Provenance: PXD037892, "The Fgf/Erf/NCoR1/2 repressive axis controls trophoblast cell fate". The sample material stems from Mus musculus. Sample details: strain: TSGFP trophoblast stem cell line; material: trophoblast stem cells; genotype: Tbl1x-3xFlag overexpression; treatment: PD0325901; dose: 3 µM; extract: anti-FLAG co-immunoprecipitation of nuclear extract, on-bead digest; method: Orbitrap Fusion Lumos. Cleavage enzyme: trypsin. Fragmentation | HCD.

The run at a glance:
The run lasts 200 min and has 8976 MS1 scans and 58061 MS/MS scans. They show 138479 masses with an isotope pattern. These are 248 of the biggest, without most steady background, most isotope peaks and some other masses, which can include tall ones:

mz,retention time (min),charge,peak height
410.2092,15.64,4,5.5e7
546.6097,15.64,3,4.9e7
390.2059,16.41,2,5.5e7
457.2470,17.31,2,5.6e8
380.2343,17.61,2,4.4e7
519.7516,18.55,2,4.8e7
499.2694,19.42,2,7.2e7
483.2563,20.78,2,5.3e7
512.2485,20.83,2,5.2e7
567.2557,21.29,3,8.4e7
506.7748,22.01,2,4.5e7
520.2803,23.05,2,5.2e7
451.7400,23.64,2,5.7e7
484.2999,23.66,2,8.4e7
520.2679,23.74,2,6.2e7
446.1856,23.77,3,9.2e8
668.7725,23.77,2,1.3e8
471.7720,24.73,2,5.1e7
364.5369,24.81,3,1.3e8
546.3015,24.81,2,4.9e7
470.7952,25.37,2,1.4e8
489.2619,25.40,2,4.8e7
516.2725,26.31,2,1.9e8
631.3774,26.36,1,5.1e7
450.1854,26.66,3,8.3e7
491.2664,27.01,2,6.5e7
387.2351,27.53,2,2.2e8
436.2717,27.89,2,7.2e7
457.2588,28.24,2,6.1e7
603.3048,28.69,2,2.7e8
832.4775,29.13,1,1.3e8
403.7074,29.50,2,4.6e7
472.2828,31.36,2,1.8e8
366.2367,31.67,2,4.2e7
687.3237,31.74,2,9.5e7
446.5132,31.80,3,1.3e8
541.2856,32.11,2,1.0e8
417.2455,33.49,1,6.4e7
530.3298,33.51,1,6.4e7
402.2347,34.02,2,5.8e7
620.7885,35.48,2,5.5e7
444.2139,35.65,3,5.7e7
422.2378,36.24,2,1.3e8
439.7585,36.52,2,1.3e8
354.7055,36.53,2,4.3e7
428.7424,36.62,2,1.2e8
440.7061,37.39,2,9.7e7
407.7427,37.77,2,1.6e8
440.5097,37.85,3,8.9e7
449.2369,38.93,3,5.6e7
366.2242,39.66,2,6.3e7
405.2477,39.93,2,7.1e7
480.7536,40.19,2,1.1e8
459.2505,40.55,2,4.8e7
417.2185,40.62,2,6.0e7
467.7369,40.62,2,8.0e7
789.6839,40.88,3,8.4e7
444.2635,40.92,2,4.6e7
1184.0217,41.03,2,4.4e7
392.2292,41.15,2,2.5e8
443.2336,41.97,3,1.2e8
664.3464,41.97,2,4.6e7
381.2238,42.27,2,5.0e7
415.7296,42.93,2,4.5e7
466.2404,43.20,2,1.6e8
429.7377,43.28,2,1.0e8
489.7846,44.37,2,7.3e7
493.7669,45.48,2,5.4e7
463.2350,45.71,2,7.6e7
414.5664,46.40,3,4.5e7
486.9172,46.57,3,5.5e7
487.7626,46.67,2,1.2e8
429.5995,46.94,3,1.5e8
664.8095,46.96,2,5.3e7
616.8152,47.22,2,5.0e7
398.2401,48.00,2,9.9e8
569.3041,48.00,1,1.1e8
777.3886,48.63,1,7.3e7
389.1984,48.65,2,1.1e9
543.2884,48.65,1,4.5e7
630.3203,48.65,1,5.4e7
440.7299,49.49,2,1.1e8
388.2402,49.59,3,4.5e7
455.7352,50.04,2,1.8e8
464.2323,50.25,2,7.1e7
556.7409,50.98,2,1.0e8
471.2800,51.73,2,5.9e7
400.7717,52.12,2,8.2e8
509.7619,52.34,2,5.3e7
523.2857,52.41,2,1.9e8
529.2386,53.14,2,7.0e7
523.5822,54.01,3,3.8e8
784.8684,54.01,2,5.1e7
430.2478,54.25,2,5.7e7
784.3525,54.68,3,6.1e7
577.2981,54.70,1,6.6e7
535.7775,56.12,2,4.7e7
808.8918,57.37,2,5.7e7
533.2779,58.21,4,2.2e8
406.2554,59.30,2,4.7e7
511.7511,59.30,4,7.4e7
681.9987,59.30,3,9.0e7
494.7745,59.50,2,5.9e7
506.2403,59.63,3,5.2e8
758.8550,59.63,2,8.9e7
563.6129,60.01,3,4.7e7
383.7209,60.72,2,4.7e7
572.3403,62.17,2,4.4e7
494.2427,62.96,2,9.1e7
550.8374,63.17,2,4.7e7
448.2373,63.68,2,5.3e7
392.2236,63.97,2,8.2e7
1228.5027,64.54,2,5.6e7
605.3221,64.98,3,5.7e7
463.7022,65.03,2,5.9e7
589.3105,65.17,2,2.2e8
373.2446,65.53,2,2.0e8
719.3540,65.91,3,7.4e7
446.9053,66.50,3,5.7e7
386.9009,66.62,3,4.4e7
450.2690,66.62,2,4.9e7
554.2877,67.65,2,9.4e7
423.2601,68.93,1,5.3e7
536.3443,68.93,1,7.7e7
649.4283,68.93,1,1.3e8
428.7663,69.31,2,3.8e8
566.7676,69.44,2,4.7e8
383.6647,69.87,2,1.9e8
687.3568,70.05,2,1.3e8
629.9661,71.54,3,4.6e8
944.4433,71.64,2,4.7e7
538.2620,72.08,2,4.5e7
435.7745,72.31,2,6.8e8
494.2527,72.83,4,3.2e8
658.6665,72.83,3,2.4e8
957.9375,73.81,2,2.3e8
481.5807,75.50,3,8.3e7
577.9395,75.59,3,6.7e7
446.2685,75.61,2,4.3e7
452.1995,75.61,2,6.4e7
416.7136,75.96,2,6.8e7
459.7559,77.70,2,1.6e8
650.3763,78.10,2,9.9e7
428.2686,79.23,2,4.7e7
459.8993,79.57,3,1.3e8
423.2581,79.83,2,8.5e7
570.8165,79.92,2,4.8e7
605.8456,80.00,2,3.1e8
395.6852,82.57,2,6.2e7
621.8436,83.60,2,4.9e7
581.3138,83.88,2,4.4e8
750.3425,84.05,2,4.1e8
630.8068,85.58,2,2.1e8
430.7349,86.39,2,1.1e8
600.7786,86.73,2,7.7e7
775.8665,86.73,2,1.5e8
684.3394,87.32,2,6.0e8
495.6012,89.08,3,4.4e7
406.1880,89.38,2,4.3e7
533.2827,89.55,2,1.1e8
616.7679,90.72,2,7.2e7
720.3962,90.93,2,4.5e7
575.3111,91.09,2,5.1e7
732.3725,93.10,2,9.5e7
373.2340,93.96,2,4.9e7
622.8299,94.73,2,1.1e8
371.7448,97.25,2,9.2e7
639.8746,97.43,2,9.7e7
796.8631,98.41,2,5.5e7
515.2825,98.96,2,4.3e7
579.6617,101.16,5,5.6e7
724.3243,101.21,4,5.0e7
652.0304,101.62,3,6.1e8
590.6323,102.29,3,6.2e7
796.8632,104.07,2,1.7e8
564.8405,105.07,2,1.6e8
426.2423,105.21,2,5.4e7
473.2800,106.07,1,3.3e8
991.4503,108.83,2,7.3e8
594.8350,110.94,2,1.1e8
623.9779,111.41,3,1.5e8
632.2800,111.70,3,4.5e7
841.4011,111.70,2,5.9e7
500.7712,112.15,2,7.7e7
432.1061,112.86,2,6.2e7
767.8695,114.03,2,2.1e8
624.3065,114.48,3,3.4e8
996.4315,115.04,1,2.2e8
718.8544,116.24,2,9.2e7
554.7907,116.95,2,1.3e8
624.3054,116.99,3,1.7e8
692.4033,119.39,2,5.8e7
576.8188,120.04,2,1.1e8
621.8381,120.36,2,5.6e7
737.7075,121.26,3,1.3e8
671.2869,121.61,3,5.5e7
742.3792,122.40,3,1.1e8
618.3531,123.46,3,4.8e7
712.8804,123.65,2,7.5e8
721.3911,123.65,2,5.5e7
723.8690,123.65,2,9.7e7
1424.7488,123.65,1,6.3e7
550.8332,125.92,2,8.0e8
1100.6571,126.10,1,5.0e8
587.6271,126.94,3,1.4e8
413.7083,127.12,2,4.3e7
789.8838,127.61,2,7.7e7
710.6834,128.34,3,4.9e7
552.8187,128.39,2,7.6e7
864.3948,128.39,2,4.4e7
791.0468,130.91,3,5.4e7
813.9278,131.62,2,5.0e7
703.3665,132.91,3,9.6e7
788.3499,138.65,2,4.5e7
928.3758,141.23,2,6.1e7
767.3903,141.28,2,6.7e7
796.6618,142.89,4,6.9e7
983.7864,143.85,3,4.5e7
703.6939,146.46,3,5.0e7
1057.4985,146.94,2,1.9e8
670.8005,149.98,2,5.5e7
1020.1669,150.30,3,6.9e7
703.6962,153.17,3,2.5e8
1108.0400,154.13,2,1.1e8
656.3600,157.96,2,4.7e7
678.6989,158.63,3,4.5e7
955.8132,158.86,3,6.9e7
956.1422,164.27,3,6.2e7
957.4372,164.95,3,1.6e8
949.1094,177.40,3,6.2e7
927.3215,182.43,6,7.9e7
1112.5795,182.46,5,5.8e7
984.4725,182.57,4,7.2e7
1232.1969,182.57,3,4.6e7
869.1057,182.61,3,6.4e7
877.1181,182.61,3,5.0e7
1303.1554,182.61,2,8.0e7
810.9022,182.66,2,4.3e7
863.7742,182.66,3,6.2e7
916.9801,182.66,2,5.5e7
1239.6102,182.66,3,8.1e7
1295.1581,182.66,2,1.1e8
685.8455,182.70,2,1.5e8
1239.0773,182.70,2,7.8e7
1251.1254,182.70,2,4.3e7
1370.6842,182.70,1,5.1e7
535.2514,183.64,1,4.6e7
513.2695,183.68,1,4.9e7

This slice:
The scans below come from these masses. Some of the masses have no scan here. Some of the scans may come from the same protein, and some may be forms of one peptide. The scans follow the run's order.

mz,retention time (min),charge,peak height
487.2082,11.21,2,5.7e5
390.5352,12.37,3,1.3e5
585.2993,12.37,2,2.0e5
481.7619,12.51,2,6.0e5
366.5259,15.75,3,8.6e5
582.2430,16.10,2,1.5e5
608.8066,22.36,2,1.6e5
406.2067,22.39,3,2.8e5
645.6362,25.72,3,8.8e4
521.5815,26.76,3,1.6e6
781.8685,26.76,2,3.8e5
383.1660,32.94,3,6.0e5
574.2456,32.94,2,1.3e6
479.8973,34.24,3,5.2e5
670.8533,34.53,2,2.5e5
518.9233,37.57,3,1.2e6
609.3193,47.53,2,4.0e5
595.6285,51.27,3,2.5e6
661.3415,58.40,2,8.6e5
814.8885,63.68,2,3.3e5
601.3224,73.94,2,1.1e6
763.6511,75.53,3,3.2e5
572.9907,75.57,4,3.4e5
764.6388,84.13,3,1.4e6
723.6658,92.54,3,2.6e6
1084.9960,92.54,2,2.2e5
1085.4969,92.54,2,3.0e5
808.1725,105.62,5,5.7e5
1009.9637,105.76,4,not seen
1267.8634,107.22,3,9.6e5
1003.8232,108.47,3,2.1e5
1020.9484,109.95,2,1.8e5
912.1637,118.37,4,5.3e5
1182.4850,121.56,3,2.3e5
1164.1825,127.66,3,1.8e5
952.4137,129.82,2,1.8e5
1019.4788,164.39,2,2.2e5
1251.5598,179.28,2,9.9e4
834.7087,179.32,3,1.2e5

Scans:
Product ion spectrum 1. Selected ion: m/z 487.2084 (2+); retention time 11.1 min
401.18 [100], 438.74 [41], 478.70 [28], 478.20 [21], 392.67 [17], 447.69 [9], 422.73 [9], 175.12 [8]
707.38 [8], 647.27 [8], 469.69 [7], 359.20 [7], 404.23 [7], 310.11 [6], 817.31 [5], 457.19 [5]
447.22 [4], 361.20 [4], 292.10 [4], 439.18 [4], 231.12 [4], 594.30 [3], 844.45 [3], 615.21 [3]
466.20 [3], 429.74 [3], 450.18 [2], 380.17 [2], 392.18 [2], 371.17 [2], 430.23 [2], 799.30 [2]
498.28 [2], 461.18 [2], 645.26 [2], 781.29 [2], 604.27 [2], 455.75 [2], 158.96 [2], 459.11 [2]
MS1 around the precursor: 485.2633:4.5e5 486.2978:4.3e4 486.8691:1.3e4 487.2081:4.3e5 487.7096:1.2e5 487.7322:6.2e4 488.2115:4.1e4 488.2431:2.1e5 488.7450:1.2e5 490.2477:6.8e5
Candidate: GDHC(mmts)RPSR
Certainty: probable
Source protein: SAFB-like transcription modulator (Sltm, Q8CH25)
Fragment annotation:
175.12	y1
359.20	y3
401.18	y6++
310.11	b3
459.11	b4
615.21	b5
799.30	b7
498.28	y4-NH3
647.27	y5-NH3
392.18	y6-H2O++
392.67	y6-NH3++
450.18	y7-NH3++
292.10	b3-H2O
781.29	b7-H2O
478.20	prec-H2O++
478.70	prec-NH3++

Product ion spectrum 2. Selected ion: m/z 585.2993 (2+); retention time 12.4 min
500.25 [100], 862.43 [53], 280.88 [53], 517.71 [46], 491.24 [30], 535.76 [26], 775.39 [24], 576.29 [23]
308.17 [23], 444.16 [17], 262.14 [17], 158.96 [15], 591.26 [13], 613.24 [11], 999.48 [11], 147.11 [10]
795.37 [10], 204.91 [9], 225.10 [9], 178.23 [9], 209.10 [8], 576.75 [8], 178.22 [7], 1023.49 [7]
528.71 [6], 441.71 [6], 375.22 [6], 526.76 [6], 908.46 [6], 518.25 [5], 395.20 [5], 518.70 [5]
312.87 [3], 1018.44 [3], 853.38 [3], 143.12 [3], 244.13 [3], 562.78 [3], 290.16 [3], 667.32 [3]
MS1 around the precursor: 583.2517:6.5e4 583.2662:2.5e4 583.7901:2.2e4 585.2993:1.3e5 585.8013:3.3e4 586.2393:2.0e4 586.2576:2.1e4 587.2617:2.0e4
Candidate: VAHSGSQQIDK
Certainty: secure
Source protein: SCY1-like protein 2 (Scyl2, Q8CFE4)
Fragment annotation:
147.11	y1
262.14	y2
375.22	y3
775.39	y7
862.43	y8
999.48	y9
500.25	y9++
535.76	y10++
308.17	b3
395.20	b4
667.32	b7
795.37	b8
908.46	b9
1023.49	b10
244.13	y2-H2O
491.24	y9-H2O++
526.76	y10-H2O++
290.16	b3-H2O
143.12	a2
576.29	prec-H2O++
209.10	internal AH
225.10	internal HS

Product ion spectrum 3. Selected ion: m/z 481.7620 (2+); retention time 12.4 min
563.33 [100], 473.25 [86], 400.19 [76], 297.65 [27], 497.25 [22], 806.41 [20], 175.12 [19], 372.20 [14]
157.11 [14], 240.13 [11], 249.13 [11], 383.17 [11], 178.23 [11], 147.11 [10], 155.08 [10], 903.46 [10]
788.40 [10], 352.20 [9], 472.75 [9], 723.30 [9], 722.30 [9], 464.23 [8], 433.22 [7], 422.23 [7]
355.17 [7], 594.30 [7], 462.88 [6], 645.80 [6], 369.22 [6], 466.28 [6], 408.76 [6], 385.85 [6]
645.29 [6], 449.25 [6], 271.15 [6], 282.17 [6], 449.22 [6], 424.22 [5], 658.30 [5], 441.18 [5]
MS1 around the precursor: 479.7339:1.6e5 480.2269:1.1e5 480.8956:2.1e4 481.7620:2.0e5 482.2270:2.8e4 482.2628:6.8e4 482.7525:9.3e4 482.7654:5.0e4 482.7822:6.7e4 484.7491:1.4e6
Candidate: RNEPPPPR
Certainty: secure
Source protein: SAFB-like transcription modulator (Sltm, Q8CH25)
Fragment annotation:
175.12	y1
369.22	y3
466.28	y4
563.33	y5
282.17	y5++
806.41	y7
271.15	b2
400.19	b3
497.25	b4
249.13	b4++
594.30	b5
297.65	b5++
788.40	b7
157.11	y1-H2O
352.20	y3-NH3
449.25	y4-NH3
383.17	b3-NH3
372.20	a3
472.75	prec-H2O++
473.25	prec-NH3++

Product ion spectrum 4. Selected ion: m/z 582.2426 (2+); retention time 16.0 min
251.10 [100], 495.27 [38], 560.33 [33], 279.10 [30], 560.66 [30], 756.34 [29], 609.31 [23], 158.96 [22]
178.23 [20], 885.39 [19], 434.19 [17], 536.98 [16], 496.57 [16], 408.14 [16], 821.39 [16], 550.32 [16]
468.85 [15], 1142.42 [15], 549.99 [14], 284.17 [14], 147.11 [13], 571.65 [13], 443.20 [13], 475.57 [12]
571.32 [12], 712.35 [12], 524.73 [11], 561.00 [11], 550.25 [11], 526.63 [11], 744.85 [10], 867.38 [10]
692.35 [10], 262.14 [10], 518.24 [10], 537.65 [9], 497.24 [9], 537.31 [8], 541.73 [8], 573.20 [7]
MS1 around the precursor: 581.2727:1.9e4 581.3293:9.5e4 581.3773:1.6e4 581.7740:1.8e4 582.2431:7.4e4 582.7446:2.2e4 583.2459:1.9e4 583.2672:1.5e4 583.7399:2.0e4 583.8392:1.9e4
Candidate: DYEM(ox)NPNHK
Certainty: secure
Source protein: SAFB-like transcription modulator (Sltm, Q8CH25)
Fragment annotation:
147.11	y1
284.17	y2
495.27	y4
609.31	y5
756.34	y6
885.39	y7
443.20	y7++
524.73	y8++
279.10	b2
408.14	b3
692.35	y6-CH4SO
821.39	y7-CH4SO
867.38	y7-H2O
434.19	y7-H2O++
251.10	a2
550.25	prec-CH4SO++

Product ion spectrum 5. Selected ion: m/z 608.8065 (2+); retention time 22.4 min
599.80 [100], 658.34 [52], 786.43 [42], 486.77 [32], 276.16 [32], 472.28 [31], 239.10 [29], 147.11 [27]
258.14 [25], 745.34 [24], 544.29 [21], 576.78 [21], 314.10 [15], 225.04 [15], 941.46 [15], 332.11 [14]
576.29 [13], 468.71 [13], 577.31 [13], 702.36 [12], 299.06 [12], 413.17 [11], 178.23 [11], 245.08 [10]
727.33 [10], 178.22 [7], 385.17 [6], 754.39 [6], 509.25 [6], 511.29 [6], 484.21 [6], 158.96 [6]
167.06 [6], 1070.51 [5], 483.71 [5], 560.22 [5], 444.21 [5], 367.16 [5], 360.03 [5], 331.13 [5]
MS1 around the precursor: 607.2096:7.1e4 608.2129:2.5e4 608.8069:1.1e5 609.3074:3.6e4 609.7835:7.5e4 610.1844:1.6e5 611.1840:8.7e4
Candidate: EDSVKGEPVEK
Certainty: secure
Source protein: SAFB-like transcription modulator (Sltm, Q8CH25)
Fragment annotation:
147.11	y1
276.16	y2
472.28	y4
658.34	y6
786.43	y7
486.77	y9++
544.29	y10++
245.08	b2
332.11	b3
745.34	b7
941.46	b9
1070.51	b10
258.14	y2-H2O
314.10	b3-H2O
413.17	b4-H2O
727.33	b7-H2O
599.80	prec-H2O++

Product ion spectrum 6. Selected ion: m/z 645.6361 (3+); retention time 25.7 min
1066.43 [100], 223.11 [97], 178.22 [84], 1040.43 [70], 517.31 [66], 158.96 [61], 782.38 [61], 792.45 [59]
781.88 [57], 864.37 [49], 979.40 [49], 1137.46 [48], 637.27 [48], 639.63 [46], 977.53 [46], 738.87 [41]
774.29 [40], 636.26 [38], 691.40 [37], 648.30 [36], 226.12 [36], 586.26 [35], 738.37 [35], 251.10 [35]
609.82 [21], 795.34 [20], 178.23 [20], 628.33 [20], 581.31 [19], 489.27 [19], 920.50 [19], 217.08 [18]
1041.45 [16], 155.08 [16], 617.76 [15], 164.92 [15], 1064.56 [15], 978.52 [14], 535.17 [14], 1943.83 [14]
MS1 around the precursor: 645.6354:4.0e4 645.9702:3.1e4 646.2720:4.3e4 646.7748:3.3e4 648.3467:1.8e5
Candidate: DEKNDDGPSGQTSESLKK
Certainty: probable
Source protein: SAFB-like transcription modulator (Sltm, Q8CH25)
Fragment annotation:
691.40	y6
792.45	y7
920.50	y8
977.53	y9
489.27	y9++
1064.56	y10
581.31	y11++
609.82	y12++
774.29	b7
217.08	a2
639.63	prec-H2O+++

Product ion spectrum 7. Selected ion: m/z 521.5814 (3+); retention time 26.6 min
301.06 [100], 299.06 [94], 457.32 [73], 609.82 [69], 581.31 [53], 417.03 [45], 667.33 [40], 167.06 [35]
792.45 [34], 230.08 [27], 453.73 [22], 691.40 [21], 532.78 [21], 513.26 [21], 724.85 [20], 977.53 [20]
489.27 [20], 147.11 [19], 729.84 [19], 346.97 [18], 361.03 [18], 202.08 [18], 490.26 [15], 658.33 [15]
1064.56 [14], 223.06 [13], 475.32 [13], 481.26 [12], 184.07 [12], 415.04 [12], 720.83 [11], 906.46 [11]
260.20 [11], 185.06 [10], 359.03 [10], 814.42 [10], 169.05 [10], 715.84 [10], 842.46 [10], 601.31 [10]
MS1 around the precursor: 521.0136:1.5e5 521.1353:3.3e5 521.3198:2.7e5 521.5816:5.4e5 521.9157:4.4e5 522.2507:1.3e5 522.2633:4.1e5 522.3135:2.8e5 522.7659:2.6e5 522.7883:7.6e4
Relative to scan 6, this peptide measures about 372.16 Da lighter. The peaks in common include that scan's y6, y7, y9, y9++, y10, y11++ and y12++.
Candidate: NDDGPSGQTSESLKK
Certainty: secure
Source protein: SAFB-like transcription modulator (Sltm, Q8CH25)
Fragment annotation:
147.11	y1
475.32	y4
691.40	y6
792.45	y7
977.53	y9
489.27	y9++
1064.56	y10
532.78	y10++
581.31	y11++
609.82	y12++
667.33	y13++
724.85	y14++
230.08	b2
601.31	y12-NH3++
658.33	y13-H2O++
715.84	y14-H2O++
202.08	a2

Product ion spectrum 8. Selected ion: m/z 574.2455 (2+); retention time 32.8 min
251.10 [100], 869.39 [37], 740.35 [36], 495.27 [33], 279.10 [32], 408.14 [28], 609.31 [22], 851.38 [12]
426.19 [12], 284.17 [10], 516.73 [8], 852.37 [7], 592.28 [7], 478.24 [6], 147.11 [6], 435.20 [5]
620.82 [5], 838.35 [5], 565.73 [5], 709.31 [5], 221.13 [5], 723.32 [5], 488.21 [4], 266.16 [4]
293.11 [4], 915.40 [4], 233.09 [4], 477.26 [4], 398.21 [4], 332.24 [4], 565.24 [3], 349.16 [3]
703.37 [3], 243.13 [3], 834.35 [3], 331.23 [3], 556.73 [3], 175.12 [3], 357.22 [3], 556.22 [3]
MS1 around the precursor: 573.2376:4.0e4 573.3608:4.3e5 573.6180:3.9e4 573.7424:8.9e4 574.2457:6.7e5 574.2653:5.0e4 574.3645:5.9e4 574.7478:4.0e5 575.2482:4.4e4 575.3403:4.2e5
Against scan 4, this peptide measures about 15.99 Da lighter. Shared peaks include scan 4's b2, b3, y1, y2, y4 and y5. Shifted by that mass, divided by the ion's charge: scan 4's y6 to 740.35, y7 to 869.39, y7++ to 435.20, y8++ to 516.73.
Candidate: DYEMNPNHK
Certainty: secure
Source protein: SAFB-like transcription modulator (Sltm, Q8CH25)
Fragment annotation:
147.11	y1
284.17	y2
398.21	y3
495.27	y4
609.31	y5
740.35	y6
869.39	y7
435.20	y7++
516.73	y8++
279.10	b2
408.14	b3
266.16	y2-H2O
477.26	y4-H2O
478.24	y4-NH3
592.28	y5-NH3
723.32	y6-NH3
851.38	y7-H2O
852.37	y7-NH3
426.19	y7-H2O++
251.10	a2
565.24	prec-H2O++
565.73	prec-NH3++
293.11	internal YE
349.16	internal PNH

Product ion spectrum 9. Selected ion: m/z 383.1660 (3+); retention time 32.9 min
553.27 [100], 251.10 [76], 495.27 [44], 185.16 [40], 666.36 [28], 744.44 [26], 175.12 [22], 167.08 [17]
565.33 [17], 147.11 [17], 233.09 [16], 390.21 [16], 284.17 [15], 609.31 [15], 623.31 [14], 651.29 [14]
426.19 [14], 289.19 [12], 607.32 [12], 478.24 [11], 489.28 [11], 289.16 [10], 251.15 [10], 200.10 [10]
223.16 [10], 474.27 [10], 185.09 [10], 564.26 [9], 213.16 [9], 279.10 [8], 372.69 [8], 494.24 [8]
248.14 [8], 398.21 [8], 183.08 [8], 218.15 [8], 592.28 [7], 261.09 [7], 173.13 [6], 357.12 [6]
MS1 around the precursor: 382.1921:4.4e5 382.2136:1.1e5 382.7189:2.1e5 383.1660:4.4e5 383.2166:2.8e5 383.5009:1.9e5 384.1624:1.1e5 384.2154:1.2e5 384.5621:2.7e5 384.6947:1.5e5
Same neutral mass as scan 8, at another charge and at about the same time. The peaks in common include scan 8's b2, y1, y2, y3, y4 and y5.
Candidate: DYEMNPNHK
Certainty: secure
Source protein: SAFB-like transcription modulator (Sltm, Q8CH25)
Fragment annotation:
147.11	y1
284.17	y2
398.21	y3
495.27	y4
248.14	y4++
609.31	y5
279.10	b2
478.24	y4-NH3
592.28	y5-NH3
426.19	y7-H2O++
261.09	b2-H2O
251.10	a2

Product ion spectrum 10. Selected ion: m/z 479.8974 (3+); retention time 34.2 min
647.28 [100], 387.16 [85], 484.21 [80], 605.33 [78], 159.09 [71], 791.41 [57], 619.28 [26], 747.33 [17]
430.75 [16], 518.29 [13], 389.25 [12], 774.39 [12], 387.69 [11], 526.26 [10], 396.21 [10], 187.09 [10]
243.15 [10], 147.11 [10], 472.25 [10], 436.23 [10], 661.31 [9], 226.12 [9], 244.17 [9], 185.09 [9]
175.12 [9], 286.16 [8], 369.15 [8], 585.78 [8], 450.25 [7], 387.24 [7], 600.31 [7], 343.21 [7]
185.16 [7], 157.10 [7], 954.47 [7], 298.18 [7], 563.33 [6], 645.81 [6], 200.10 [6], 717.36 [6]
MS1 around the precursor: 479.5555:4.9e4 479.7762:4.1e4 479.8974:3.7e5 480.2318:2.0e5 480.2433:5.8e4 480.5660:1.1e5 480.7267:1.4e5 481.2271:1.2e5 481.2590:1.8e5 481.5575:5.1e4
Candidate: RDDPYWSENKK
Certainty: secure
Source protein: SAFB-like transcription modulator (Sltm, Q8CH25)
Fragment annotation:
147.11	y1
389.25	y3
518.29	y4
605.33	y5
791.41	y6
396.21	y6++
954.47	y7
526.26	y8++
387.16	b3
484.21	b4
647.28	b5
387.69	y6-NH3++
369.15	b3-H2O
619.28	a5
243.15	internal NK
159.09	immonium W

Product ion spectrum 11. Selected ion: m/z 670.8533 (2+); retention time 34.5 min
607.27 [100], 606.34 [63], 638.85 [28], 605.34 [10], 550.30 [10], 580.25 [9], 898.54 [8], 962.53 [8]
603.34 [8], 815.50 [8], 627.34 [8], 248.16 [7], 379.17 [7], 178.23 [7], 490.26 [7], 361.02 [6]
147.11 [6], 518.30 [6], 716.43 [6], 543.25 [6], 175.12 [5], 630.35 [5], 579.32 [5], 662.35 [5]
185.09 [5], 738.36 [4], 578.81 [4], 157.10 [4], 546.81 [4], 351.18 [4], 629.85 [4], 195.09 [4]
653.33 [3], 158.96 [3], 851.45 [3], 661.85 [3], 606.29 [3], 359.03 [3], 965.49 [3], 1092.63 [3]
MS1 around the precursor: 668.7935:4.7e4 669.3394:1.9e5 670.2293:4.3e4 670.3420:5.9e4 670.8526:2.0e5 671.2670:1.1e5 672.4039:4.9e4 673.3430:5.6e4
Candidate: SPGHM(ox)VILNQTK
Certainty: secure
Source protein: SAFB-like transcription modulator (Sltm, Q8CH25)
Fragment annotation:
147.11	y1
248.16	y2
490.26	y4
603.34	y5
716.43	y6
815.50	y7
962.53	y8
550.30	y9++
578.81	y10++
627.34	y11++
185.09	b2
379.17	b4
738.36	b7
851.45	b8
965.49	b9
898.54	y8-CH4SO
518.30	y9-CH4SO++
546.81	y10-CH4SO++
607.27	b6-H2O
157.10	a2
351.18	a4
638.85	prec-CH4SO++
661.85	prec-H2O++
662.35	prec-NH3++
195.09	internal GH
579.32	y10++ 13C

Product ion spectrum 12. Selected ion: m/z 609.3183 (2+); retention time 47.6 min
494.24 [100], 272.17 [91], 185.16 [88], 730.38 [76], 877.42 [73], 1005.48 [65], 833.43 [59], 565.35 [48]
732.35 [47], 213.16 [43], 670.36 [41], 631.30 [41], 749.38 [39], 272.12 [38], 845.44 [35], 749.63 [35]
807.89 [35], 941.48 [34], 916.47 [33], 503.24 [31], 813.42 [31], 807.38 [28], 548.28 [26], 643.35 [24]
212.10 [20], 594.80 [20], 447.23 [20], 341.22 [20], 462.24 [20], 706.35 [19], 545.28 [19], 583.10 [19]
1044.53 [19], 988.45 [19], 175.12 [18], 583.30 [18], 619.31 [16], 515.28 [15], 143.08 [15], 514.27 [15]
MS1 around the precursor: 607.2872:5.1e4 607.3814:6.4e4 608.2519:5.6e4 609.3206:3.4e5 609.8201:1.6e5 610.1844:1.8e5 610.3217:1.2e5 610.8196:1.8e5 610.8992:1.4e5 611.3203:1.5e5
Candidate: IVQM(ox)SGNSLPR
Certainty: secure
Source protein: SAFB-like transcription modulator (Sltm, Q8CH25)
Fragment annotation:
175.12	y1
272.17	y2
643.35	y6
730.38	y7
877.42	y8
1005.48	y9
503.24	y9++
213.16	b2
341.22	b3
813.42	y8-CH4SO
941.48	y9-CH4SO
988.45	y9-NH3
494.24	y9-H2O++
185.16	a2
Further peaks fit a co-eluting peptide: ATGAALTPTEER [z=2] - y5 631.30, y6 732.35, y7 845.44, y8 916.47, y10 1044.53

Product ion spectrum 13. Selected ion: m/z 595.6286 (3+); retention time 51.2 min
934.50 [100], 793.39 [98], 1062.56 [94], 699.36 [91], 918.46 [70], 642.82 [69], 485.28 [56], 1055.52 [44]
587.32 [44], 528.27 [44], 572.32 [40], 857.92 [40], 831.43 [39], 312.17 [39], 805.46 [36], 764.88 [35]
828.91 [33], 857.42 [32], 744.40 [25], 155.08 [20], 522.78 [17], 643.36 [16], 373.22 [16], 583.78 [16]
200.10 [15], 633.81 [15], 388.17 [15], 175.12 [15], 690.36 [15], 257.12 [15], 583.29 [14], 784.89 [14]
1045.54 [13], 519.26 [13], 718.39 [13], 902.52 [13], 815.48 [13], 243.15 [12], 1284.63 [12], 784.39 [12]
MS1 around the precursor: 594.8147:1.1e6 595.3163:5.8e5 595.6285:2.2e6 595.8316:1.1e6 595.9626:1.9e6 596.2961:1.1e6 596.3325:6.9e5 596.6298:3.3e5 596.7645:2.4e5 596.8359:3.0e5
Candidate: AGAGMITQHSSTASPVNR
Certainty: secure
Source protein: SAFB-like transcription modulator (Sltm, Q8CH25)
Fragment annotation:
175.12	y1
485.28	y4
243.15	y4++
572.32	y5
643.36	y6
744.40	y7
831.43	y8
918.46	y9
1055.52	y10
528.27	y10++
1284.63	y12
642.82	y12++
699.36	y13++
764.88	y14++
793.39	y15++
828.91	y16++
857.42	y17++
200.10	b3
257.12	b4
388.17	b5
519.26	y10-H2O++
583.29	y11-H2O++
583.78	y11-NH3++
633.81	y12-H2O++
690.36	y13-H2O++
784.39	y15-H2O++
784.89	y15-NH3++
857.92	y17++ 13C

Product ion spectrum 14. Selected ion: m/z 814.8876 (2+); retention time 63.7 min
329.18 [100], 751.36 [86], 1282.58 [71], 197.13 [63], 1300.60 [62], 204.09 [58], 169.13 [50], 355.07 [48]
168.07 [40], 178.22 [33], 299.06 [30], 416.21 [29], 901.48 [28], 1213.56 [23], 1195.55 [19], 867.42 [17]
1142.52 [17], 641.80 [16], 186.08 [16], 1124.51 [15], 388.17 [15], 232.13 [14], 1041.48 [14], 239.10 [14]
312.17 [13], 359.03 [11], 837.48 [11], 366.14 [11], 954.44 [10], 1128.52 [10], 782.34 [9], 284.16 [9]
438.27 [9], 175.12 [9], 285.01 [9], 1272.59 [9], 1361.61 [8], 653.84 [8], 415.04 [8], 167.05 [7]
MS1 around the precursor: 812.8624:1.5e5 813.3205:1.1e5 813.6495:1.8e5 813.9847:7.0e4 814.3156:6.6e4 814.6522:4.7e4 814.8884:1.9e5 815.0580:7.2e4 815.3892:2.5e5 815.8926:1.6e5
Compared with scan 13, this peptide measures about 156.10 Da lighter. The peaks in common include that scan's b5. Shifted by that mass: scan 13's y4 to 329.18 (y3 here), y5 to 416.21 (y4 here), y12 to 1128.52 (y11 here).
Candidate: AGAGMITQHSSTASPVN
Certainty: secure
Source protein: SAFB-like transcription modulator (Sltm, Q8CH25)
Fragment annotation:
232.13	y2
329.18	y3
416.21	y4
1128.52	y11
388.17	b5
867.42	b9
954.44	b10
1041.48	b11
1142.52	b12
1213.56	b13
1300.60	b14
1124.51	b12-H2O
1195.55	b13-H2O
1282.58	b14-H2O
641.80	b14-H2O++
169.13	internal PV-CO
197.13	internal PV
284.16	internal SPV

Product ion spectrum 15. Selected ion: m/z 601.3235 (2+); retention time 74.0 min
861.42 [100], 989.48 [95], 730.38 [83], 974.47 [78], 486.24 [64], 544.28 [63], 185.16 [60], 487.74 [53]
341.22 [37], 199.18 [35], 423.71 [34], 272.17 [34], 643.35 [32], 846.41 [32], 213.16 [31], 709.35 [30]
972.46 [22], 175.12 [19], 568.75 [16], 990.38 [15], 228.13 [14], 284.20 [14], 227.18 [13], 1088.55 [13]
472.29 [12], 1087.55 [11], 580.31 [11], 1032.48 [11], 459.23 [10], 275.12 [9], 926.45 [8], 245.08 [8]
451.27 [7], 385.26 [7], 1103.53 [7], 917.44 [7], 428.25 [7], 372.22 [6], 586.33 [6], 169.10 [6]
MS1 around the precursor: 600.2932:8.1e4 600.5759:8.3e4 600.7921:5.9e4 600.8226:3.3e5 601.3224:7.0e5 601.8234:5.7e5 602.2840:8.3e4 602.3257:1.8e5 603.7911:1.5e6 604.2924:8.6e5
Against scan 12, the neutral mass is about 15.99 Da lighter. Recurring here: that scan's b2, b3, y1, y2, y6 and y7. Moved by the same mass: that scan's y8 to 861.42, y9 to 989.48.
Candidate: IVQMSGNSLPR
Certainty: secure
Source protein: SAFB-like transcription modulator (Sltm, Q8CH25)
Fragment annotation:
175.12	y1
272.17	y2
385.26	y3
472.29	y4
586.33	y5
643.35	y6
730.38	y7
861.42	y8
989.48	y9
1088.55	y10
213.16	b2
341.22	b3
972.46	y9-NH3
486.24	y9-H2O++
185.16	a2
228.13	internal VQ

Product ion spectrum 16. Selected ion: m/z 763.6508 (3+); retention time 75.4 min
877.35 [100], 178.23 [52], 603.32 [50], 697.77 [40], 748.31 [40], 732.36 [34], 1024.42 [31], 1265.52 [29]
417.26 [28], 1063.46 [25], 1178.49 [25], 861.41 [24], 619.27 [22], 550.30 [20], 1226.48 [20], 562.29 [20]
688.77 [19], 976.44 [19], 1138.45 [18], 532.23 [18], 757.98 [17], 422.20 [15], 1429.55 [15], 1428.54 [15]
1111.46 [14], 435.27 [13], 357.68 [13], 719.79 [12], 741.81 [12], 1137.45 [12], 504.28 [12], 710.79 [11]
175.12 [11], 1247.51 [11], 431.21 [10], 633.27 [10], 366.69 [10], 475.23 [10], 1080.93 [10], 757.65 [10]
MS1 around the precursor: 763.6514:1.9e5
Candidate: RIAC(mmts)EEEFSDSDEEGEGGRK
Certainty: secure
Source protein: Histone deacetylase 1 (Hdac1, O09106)
Fragment annotation:
417.26	y4
603.32	y6
732.36	y7
366.69	y7++
861.41	y8
431.21	y8++
976.44	y9
1063.46	y10
532.23	y10++
1178.49	y11
1265.52	y12
633.27	y12++
619.27	b5
748.31	b6
877.35	b7
1024.42	b8
1111.46	b9
1226.48	b10
1428.54	b12
357.68	y7-H2O++
422.20	y8-H2O++
1247.51	y12-H2O
757.65	prec-H2O+++
757.98	prec-NH3+++
1429.55	b12 13C

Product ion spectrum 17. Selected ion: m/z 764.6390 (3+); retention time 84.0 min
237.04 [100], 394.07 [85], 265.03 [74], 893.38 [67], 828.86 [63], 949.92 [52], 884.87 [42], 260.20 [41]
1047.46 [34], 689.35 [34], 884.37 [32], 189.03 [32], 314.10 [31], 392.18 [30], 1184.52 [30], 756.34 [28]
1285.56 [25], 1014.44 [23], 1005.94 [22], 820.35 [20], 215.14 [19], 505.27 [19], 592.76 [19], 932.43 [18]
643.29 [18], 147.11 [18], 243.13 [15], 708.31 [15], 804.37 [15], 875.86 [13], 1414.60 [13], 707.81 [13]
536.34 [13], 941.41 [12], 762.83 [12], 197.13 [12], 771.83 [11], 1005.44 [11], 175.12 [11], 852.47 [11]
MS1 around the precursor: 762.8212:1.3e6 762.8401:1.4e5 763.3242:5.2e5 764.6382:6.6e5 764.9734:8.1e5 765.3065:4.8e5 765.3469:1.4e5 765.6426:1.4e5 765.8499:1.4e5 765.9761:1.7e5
Candidate: DC(mmts)ELENQETHDQDGNEELK
Certainty: secure
Source protein: SAFB-like transcription modulator (Sltm, Q8CH25)
Fragment annotation:
147.11	y1
260.20	y2
689.35	y6
804.37	y7
932.43	y8
1047.46	y9
1184.52	y10
592.76	y10++
1285.56	y11
643.29	y11++
1414.60	y12
707.81	y12++
771.83	y13++
828.86	y14++
893.38	y15++
949.92	y16++
1014.44	y17++
265.03	b2
394.07	b3
762.83	y13-H2O++
820.35	y14-NH3++
884.37	y15-H2O++
884.87	y15-NH3++
941.41	y16-NH3++
1005.44	y17-H2O++
1005.94	y17-NH3++
237.04	a2
215.14	internal EL-CO
243.13	internal EL
708.31	y12++ 13C

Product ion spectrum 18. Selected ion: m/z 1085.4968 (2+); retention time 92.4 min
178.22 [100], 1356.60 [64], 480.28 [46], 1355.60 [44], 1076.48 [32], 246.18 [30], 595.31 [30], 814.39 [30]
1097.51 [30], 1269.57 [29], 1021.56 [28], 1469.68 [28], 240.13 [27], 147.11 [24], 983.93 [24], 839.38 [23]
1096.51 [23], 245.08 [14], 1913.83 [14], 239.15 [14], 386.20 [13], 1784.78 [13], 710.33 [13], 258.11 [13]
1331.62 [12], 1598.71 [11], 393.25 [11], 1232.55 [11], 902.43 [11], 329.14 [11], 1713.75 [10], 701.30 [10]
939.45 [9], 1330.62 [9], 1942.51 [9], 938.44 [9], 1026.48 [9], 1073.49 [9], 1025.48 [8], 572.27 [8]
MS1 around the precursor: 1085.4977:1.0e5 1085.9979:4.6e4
Candidate: KQEADELSGDASVEDDSFVK selected as M+1
Certainty: secure
Source protein: SAFB-like transcription modulator (Sltm, Q8CH25)
Fragment annotation:
147.11	y1
246.18	y2
393.25	y3
480.28	y4
595.31	y5
710.33	y6
839.38	y7
938.44	y8
1025.48	y9
1096.51	y10
1355.60	y13
386.20	b3
572.27	b5
701.30	b6
814.39	b7
1073.49	b10
1330.62	b13
239.15	b2-H2O
240.13	b2-NH3
1076.48	prec-NH3++
245.08	internal DE
258.11	internal QE
329.14	internal QEA
939.45	y8 13C
1026.48	y9 13C
1097.51	y10 13C
1331.62	b13 13C
1356.60	y13 13C

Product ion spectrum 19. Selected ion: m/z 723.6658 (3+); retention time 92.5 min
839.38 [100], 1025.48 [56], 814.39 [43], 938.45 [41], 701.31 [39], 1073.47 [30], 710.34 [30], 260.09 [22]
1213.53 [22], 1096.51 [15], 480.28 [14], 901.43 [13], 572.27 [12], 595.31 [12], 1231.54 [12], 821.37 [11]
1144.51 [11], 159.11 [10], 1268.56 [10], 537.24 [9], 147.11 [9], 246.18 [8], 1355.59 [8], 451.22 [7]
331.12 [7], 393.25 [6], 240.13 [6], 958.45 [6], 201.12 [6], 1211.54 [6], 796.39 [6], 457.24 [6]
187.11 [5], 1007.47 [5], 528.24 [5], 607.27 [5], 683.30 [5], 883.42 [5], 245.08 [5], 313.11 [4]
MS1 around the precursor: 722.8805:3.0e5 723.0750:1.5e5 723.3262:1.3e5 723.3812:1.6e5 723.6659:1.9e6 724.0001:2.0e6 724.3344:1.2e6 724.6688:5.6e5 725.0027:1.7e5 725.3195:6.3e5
Candidate: KQEADELSGDASVEDDSFVK
Certainty: secure
Source protein: SAFB-like transcription modulator (Sltm, Q8CH25)
Fragment annotation:
147.11	y1
246.18	y2
393.25	y3
480.28	y4
595.31	y5
710.34	y6
839.38	y7
938.45	y8
1025.48	y9
1096.51	y10
1211.54	y11
1268.56	y12
1355.59	y13
457.24	b4
572.27	b5
701.31	b6
814.39	b7
901.43	b8
451.22	b8++
958.45	b9
1073.47	b10
537.24	b10++
1144.51	b11
1231.54	b12
821.37	y7-H2O
1007.47	y9-H2O
240.13	b2-NH3
683.30	b6-H2O
796.39	b7-H2O
883.42	b8-H2O
528.24	b10-H2O++
1213.53	b12-H2O
607.27	b12-H2O++
159.11	internal SV-CO
187.11	internal SV
201.12	internal LS
245.08	internal DE
260.09	internal SGD
331.12	internal SGDA

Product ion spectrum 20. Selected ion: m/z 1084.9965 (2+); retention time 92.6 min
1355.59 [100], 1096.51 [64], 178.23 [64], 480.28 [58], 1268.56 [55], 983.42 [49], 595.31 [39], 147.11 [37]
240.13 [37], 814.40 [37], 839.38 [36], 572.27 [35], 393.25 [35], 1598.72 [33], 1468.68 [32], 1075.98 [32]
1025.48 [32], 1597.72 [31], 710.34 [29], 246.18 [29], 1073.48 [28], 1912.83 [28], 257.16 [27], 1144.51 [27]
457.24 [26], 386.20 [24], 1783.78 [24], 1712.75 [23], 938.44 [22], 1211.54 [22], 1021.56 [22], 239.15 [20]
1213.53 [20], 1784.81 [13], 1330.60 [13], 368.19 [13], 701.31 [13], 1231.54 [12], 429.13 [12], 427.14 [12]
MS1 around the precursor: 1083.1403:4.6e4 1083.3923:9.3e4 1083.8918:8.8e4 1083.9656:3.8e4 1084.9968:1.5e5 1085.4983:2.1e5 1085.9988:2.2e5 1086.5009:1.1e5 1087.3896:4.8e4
Same neutral mass as scan 19, in a different charge state and at about the same time. The peaks in common include that scan's y6, y7, y8, y9, y10, y11, y12 and y13.
Candidate: KQEADELSGDASVEDDSFVK
Certainty: secure
Source protein: SAFB-like transcription modulator (Sltm, Q8CH25)
Fragment annotation:
147.11	y1
246.18	y2
393.25	y3
480.28	y4
595.31	y5
710.34	y6
839.38	y7
938.44	y8
1025.48	y9
1096.51	y10
1211.54	y11
1268.56	y12
1355.59	y13
1468.68	y14
1597.72	y15
1712.75	y16
1783.78	y17
1912.83	y18
257.16	b2
386.20	b3
457.24	b4
572.27	b5
701.31	b6
814.40	b7
1073.48	b10
1144.51	b11
1231.54	b12
1330.60	b13
239.15	b2-H2O
240.13	b2-NH3
368.19	b3-H2O
1213.53	b12-H2O
1075.98	prec-H2O++
1598.72	y15 13C

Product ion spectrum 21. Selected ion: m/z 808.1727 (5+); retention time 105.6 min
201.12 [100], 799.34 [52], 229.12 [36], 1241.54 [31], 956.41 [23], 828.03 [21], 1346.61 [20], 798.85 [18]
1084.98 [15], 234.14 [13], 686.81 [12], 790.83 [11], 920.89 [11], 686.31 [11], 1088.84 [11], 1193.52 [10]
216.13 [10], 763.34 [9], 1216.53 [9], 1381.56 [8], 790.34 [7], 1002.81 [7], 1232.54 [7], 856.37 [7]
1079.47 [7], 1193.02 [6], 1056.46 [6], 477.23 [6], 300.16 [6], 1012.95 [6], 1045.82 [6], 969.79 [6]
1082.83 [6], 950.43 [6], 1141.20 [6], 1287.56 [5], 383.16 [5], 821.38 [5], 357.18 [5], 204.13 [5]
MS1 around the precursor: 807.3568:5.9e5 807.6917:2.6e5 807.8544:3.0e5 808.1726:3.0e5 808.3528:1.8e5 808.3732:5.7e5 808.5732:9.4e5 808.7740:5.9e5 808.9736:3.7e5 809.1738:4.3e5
Candidate: DIAGSGDGTQEVSKPLPSEGSLAEADHTAHEEMEANATGK
Certainty: secure
Source protein: SAFB-like transcription modulator (Sltm, Q8CH25)
Fragment annotation:
204.13	y2
821.38	y8
950.43	y9
1079.47	y10
1216.53	y11
1287.56	y12
763.34	y14++
856.37	y16++
920.89	y17++
956.41	y18++
1012.95	y19++
1056.46	y20++
1084.98	y21++
1193.02	y23++
1241.54	y24++
828.03	y24+++
1346.61	y26++
969.79	y28+++
1002.81	y29+++
1045.82	y30+++
1141.20	y33+++
229.12	b2
300.16	b3
357.18	b4
1232.54	y24-H2O++
201.12	a2
216.13	internal SK
1193.52	y23++ 13C

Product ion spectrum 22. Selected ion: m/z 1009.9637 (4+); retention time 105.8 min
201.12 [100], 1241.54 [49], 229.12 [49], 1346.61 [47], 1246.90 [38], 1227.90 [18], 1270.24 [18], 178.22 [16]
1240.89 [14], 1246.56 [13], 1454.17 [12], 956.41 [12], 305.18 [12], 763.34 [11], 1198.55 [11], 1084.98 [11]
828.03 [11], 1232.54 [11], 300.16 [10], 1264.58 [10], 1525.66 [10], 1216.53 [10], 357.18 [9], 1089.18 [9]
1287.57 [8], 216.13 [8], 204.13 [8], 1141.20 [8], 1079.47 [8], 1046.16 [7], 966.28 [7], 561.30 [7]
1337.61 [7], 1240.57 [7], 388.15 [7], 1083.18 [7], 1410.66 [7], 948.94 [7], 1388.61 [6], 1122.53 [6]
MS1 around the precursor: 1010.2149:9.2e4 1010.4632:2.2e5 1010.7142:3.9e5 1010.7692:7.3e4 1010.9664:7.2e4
Same neutral mass as scan 21, at another charge and at about the same time. The peaks in common include scan 21's y12, y14++, y18++, y21++, y24++, y24+++, y26++ and y33+++.
Candidate: DIAGSGDGTQEVSKPLPSEGSLAEADHTAHEEMEANATGK
Certainty: probable
Source protein: SAFB-like transcription modulator (Sltm, Q8CH25)
Fragment annotation:
204.13	y2
305.18	y3
561.30	y6
1079.47	y10
1216.53	y11
1287.57	y12
1388.61	y13
1525.66	y14
763.34	y14++
956.41	y18++
1084.98	y21++
1241.54	y24++
828.03	y24+++
1346.61	y26++
1410.66	y27++
1454.17	y28++
1141.20	y33+++
1198.55	y35+++
1246.56	y37+++
1270.24	y38+++
229.12	b2
300.16	b3
357.18	b4
1232.54	y24-H2O++
1337.61	y26-H2O++
201.12	a2
216.13	internal SK
1246.90	y37+++ 13C

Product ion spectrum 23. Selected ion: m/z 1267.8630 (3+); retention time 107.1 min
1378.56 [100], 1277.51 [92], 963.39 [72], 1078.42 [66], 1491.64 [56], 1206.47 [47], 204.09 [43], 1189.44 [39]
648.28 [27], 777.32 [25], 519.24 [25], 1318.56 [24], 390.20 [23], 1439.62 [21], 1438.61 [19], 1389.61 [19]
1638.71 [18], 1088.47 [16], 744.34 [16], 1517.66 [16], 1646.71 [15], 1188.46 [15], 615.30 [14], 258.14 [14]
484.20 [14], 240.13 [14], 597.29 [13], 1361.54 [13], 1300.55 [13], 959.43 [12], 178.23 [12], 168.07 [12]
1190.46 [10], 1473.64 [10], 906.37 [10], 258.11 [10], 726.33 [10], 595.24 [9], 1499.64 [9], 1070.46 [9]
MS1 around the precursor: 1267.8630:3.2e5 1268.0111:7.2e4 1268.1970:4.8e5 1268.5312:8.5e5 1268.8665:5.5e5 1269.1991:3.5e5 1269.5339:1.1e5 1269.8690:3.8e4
Candidate: EKEDIESQETEAQEGEDDTFLTAQDGEEEENEK
Certainty: secure
Source protein: SAFB-like transcription modulator (Sltm, Q8CH25)
Fragment annotation:
390.20	y3
519.24	y4
648.28	y5
777.32	y6
906.37	y7
963.39	y8
1078.42	y9
1206.47	y10
1277.51	y11
1378.56	y12
1491.64	y13
1638.71	y14
258.14	b2
615.30	b5
744.34	b6
959.43	b8
1088.47	b9
1318.56	b11
1389.61	b12
1517.66	b13
1646.71	b14
1188.46	y10-H2O
1189.44	y10-NH3
1361.54	y12-NH3
1473.64	y13-H2O
240.13	b2-H2O
484.20	b4-H2O
597.29	b5-H2O
726.33	b6-H2O
1070.46	b9-H2O
1300.55	b11-H2O
1499.64	b13-H2O
258.11	internal QE

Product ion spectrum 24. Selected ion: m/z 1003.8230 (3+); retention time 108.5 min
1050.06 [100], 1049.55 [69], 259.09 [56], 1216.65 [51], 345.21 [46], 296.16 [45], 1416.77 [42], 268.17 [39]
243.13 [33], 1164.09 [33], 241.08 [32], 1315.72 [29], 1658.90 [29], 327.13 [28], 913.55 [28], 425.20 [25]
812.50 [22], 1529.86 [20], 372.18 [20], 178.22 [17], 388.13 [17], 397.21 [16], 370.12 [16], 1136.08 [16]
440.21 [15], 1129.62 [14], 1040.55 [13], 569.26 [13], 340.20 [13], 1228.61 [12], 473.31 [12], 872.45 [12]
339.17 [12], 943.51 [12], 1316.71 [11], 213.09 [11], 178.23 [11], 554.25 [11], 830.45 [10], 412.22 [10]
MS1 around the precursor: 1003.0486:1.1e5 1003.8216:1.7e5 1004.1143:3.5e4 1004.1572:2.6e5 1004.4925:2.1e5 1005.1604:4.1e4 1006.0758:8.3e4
Candidate: (pyro)-QAIEEEGGDPDNIELTVSTDTPNKKPTK
Certainty: secure
Source protein: SAFB-like transcription modulator (Sltm, Q8CH25)
Fragment annotation:
345.21	y3
473.31	y4
812.50	y7
913.55	y8
1129.62	y10
1216.65	y11
1315.72	y12
1416.77	y13
1529.86	y14
1658.90	y15
943.51	y17++
1049.55	y19++
1164.09	y22++
1228.61	y23++
296.16	b3
425.20	b4
554.25	b5
1040.55	y19-H2O++
268.17	a3
397.21	a4
213.09	internal DP
241.08	internal EE-H2O
243.13	internal IE
259.09	internal EE
327.13	internal PDN
340.20	internal PNK
370.12	internal EEE-H2O
372.18	internal IEE
388.13	internal EEE
440.21	internal PDNI
569.26	internal PDNIE
1050.06	y19++ 13C

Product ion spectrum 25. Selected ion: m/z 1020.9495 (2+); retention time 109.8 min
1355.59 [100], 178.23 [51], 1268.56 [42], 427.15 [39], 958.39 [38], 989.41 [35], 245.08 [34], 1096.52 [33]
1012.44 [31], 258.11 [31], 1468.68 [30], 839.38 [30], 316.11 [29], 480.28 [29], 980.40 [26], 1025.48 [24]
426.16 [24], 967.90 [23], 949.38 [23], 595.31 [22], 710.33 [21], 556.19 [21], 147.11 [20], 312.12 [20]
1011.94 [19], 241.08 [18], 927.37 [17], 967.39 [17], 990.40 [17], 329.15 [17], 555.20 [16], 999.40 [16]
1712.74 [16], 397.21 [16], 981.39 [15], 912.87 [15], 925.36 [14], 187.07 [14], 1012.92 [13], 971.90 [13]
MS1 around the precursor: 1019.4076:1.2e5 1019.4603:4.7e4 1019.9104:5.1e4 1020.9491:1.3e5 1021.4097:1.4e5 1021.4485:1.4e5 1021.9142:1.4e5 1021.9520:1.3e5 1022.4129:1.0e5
Compared with scan 19, the neutral mass is about 128.09 Da lighter. The peaks in common include that scan's y4, y5, y6, y7, y9, y10, y12 and y13. Shifted by that mass: that scan's b4 to 329.15 (b3 here).
Candidate: QEADELSGDASVEDDSFVK
Certainty: secure
Source protein: SAFB-like transcription modulator (Sltm, Q8CH25)
Fragment annotation:
147.11	y1
480.28	y4
595.31	y5
710.33	y6
839.38	y7
1025.48	y9
1096.52	y10
1268.56	y12
1355.59	y13
1468.68	y14
1712.74	y16
258.11	b2
329.15	b3
241.08	b2-NH3
312.12	b3-NH3
426.16	b4-H2O
427.15	b4-NH3
555.20	b5-H2O
556.19	b5-NH3
927.37	b9-H2O
999.40	b10-NH3
1011.94	prec-H2O++
1012.44	prec-NH3++
187.07	internal AD
245.08	internal DE
316.11	internal EAD

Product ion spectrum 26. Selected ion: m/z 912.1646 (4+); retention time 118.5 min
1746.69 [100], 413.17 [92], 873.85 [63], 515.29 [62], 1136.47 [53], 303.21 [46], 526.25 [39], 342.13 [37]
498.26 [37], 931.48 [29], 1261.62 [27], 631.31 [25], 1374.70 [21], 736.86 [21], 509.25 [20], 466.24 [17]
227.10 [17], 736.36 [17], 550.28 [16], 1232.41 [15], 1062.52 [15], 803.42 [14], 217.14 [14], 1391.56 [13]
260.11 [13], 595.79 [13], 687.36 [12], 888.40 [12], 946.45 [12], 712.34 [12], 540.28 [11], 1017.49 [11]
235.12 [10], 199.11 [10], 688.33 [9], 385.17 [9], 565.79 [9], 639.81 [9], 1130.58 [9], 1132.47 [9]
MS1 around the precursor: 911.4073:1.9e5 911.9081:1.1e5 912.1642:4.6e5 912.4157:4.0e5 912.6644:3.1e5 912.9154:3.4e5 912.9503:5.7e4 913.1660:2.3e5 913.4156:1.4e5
Candidate: MLPHAPGVQMQAIPEDAIPEESGDEDEEDPDKR
Certainty: probable
Source protein: Histone deacetylase 1 (Hdac1, O09106)
Fragment annotation:
303.21	y2
515.29	y4
888.40	y7
1132.47	y9
1391.56	y12
1746.69	y15
873.85	y15++
1136.47	y20++
550.28	b5
803.42	b8
931.48	b9
466.24	b9++
1062.52	b10
595.79	b11++
1261.62	b12
631.31	b12++
1374.70	b13
217.14	a2
199.11	internal PE-CO
227.10	internal PE
235.12	internal PH
260.11	internal QM
342.13	internal PED
413.17	internal PEDA
526.25	internal PEDAI

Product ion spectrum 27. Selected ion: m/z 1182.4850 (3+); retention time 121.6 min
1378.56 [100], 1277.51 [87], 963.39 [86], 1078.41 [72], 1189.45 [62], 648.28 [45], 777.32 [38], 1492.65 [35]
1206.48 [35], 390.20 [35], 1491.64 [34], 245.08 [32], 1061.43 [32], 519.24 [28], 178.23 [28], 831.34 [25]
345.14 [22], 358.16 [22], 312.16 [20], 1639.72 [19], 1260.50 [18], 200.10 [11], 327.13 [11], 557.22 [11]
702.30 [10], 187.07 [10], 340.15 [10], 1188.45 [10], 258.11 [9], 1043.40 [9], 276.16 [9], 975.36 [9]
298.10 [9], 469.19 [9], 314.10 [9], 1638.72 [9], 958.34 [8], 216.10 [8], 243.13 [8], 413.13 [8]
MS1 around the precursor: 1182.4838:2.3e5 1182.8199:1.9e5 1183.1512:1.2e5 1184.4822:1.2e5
Candidate: EDIESQETEAQEGEDDTFLTAQDGEEEENEK selected as M+1
Certainty: secure
Source protein: SAFB-like transcription modulator (Sltm, Q8CH25)
Fragment annotation:
276.16	y2
390.20	y3
519.24	y4
648.28	y5
777.32	y6
963.39	y8
1078.41	y9
1206.48	y10
1277.51	y11
1378.56	y12
1491.64	y13
1638.72	y14
245.08	b2
358.16	b3
702.30	b6
831.34	b7
1061.43	b9
1188.45	y10-H2O
1189.45	y10-NH3
340.15	b3-H2O
469.19	b4-H2O
187.07	internal EG
200.10	internal AQ
216.10	internal SQ
243.13	internal IE
258.11	internal QE
327.13	internal ESQ-H2O
345.14	internal ESQ
1492.65	y13 13C
1639.72	y14 13C

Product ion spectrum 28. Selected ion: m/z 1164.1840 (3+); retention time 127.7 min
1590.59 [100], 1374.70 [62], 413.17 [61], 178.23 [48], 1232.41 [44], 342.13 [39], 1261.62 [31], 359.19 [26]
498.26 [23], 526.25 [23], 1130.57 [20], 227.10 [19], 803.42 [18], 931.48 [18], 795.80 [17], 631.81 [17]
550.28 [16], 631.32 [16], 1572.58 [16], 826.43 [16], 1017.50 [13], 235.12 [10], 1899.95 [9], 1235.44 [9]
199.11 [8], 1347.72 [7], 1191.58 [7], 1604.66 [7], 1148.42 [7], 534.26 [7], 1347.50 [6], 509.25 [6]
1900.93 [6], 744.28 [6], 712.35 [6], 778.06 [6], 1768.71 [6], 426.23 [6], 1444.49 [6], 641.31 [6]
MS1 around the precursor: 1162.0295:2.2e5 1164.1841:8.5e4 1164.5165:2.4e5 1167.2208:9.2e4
Candidate: MLPHAPGVQMQAIPEDAIPEESGDEDEEDPDK selected as M+1
Certainty: probable
Source protein: Histone deacetylase 1 (Hdac1, O09106)
Fragment annotation:
359.19	y3
1148.42	y10
1235.44	y11
1590.59	y14
795.80	y14++
550.28	b5
803.42	b8
931.48	b9
1261.62	b12
631.32	b12++
1374.70	b13
1899.95	b18
1572.58	y14-H2O
199.11	internal PE-CO
227.10	internal PE
235.12	internal PH
342.13	internal PED
413.17	internal PEDA
526.25	internal PEDAI
641.31	internal PGVQMQ
631.81	b12++ 13C

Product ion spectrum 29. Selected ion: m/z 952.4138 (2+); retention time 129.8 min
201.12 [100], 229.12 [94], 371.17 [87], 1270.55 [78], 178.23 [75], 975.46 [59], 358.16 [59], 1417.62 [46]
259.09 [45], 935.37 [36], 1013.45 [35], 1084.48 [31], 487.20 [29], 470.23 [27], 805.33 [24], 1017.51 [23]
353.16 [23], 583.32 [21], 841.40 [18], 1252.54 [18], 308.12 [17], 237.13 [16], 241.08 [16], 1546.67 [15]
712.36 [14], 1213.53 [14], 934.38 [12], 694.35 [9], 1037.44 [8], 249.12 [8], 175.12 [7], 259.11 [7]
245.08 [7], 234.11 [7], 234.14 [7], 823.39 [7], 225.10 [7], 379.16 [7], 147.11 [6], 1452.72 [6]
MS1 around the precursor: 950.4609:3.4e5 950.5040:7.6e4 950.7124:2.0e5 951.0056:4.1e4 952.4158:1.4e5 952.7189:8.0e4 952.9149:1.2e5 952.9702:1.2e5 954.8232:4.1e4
Candidate: DLEEFGENEEEIVHSQ
Certainty: secure
Source protein: SAFB-like transcription modulator (Sltm, Q8CH25)
Fragment annotation:
234.11	y2
371.17	y3
470.23	y4
583.32	y5
712.36	y6
841.40	y7
1084.48	y9
1213.53	y10
1270.55	y11
1417.62	y12
1546.67	y13
229.12	b2
358.16	b3
487.20	b4
934.38	b8
353.16	y3-H2O
694.35	y6-H2O
823.39	y7-H2O
1252.54	y11-H2O
201.12	a2
225.10	internal HS
237.13	internal VH
241.08	internal EE-H2O
259.09	internal EE

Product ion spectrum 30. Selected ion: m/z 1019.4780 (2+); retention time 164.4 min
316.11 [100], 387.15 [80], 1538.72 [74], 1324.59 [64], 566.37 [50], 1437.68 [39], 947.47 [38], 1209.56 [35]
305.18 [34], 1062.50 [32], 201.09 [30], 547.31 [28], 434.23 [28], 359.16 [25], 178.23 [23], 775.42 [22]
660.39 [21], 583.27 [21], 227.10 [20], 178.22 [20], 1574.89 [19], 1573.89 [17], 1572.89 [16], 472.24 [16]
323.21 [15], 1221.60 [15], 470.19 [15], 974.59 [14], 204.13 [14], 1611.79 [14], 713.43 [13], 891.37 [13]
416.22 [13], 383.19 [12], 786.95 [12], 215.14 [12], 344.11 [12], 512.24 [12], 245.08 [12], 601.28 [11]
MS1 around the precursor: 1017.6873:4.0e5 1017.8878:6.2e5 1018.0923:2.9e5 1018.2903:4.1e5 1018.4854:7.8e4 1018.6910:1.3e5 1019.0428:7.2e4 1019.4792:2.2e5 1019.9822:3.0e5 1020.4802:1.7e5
Candidate: AEDAITLDFDGDDLLETGK
Certainty: secure
Source protein: SAFB-like transcription modulator (Sltm, Q8CH25)
Fragment annotation:
204.13	y2
305.18	y3
434.23	y4
547.31	y5
660.39	y6
775.42	y7
947.47	y9
1062.50	y10
1209.56	y11
1324.59	y12
1437.68	y13
1538.72	y14
201.09	b2
316.11	b3
387.15	b4
601.28	b6
416.22	y4-H2O
583.27	b6-H2O
359.16	a4
215.14	internal IT
245.08	internal ED

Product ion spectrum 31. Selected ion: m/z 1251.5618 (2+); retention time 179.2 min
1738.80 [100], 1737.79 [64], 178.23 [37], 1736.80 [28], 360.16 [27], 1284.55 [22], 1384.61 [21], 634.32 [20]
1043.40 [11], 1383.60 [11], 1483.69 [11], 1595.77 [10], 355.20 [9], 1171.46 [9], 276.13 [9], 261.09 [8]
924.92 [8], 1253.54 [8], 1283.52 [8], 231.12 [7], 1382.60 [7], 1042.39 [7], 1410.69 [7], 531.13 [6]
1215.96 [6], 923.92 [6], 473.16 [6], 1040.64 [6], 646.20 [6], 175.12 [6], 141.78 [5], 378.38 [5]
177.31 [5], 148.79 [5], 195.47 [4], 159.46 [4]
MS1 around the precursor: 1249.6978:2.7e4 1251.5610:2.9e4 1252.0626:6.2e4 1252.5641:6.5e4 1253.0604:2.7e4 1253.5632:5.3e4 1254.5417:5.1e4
Candidate: VMEMFQPSAVVLQC(mmts)GSDSLSGDR
Certainty: probable
Source protein: Histone deacetylase 1 (Hdac1, O09106)
Fragment annotation:
175.12	y1
634.32	y6
1042.39	y10
1382.60	y13
1736.80	y17
231.12	b2
360.16	b3
923.92	y18-H2O++
355.20	internal PSAV
1383.60	y13 13C

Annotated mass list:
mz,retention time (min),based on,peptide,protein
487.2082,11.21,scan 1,GDHC(mmts)RPSR,Sltm
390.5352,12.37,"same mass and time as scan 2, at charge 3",VAHSGSQQIDK,Scyl2
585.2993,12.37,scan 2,VAHSGSQQIDK,Scyl2
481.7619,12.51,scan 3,RNEPPPPR,Sltm
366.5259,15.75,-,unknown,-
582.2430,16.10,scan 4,DYEM(ox)NPNHK,Sltm
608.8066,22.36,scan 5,EDSVKGEPVEK,Sltm
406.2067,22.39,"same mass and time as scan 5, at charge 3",EDSVKGEPVEK,Sltm
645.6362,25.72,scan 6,DEKNDDGPSGQTSESLKK,Sltm
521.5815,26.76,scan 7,NDDGPSGQTSESLKK,Sltm
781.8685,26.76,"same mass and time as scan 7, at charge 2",NDDGPSGQTSESLKK,Sltm
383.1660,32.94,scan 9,DYEMNPNHK,Sltm
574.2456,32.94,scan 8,DYEMNPNHK,Sltm
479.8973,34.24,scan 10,RDDPYWSENKK,Sltm
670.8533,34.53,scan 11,SPGHM(ox)VILNQTK,Sltm
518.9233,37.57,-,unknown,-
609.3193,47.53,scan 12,IVQM(ox)SGNSLPR,Sltm
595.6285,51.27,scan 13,AGAGMITQHSSTASPVNR,Sltm
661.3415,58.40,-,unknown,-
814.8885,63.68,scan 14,AGAGMITQHSSTASPVN,Sltm
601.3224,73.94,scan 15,IVQMSGNSLPR,Sltm
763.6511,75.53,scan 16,RIAC(mmts)EEEFSDSDEEGEGGRK,Hdac1
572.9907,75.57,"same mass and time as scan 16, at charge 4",RIAC(mmts)EEEFSDSDEEGEGGRK,Hdac1
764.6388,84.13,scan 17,DC(mmts)ELENQETHDQDGNEELK,Sltm
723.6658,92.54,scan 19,KQEADELSGDASVEDDSFVK,Sltm
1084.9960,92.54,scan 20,KQEADELSGDASVEDDSFVK,Sltm
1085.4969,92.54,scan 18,KQEADELSGDASVEDDSFVK selected as M+1,Sltm
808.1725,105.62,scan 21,DIAGSGDGTQEVSKPLPSEGSLAEADHTAHEEMEANATGK,Sltm
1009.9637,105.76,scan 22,DIAGSGDGTQEVSKPLPSEGSLAEADHTAHEEMEANATGK,Sltm
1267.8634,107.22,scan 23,EKEDIESQETEAQEGEDDTFLTAQDGEEEENEK,Sltm
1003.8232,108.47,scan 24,(pyro)-QAIEEEGGDPDNIELTVSTDTPNKKPTK,Sltm
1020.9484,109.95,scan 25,QEADELSGDASVEDDSFVK,Sltm
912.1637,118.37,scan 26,MLPHAPGVQMQAIPEDAIPEESGDEDEEDPDKR,Hdac1
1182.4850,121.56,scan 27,EDIESQETEAQEGEDDTFLTAQDGEEEENEK selected as M+1,Sltm
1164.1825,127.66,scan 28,MLPHAPGVQMQAIPEDAIPEESGDEDEEDPDK selected as M+1,Hdac1
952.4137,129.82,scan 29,DLEEFGENEEEIVHSQ,Sltm
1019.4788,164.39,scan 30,AEDAITLDFDGDDLLETGK,Sltm
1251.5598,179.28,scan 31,VMEMFQPSAVVLQC(mmts)GSDSLSGDR,Hdac1
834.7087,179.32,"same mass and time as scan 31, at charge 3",VMEMFQPSAVVLQC(mmts)GSDSLSGDR,Hdac1

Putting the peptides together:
- Scans 1, 3, 4, 5, 6, 7, 8, 9, 10, 11, 12, 13, 14, 15, 17, 18, 19, 20, 21, 22, 23, 24, 25, 27, 29 and 30: 20 peptides of SAFB-like transcription modulator (Sltm, Q8CH25). These scans cover residues 54-81, 86-140, 164-236, 249-267, 296-304, 309-319, 524-541, 552-571, 735-745, 825-832 and 986-1014 of its 1031 residues.
- Scans 16, 26, 28 and 31: 4 peptides of Histone deacetylase 1 (Hdac1, O09106). These scans cover residues 248-270, 372-404 and 413-432 of its 482 residues.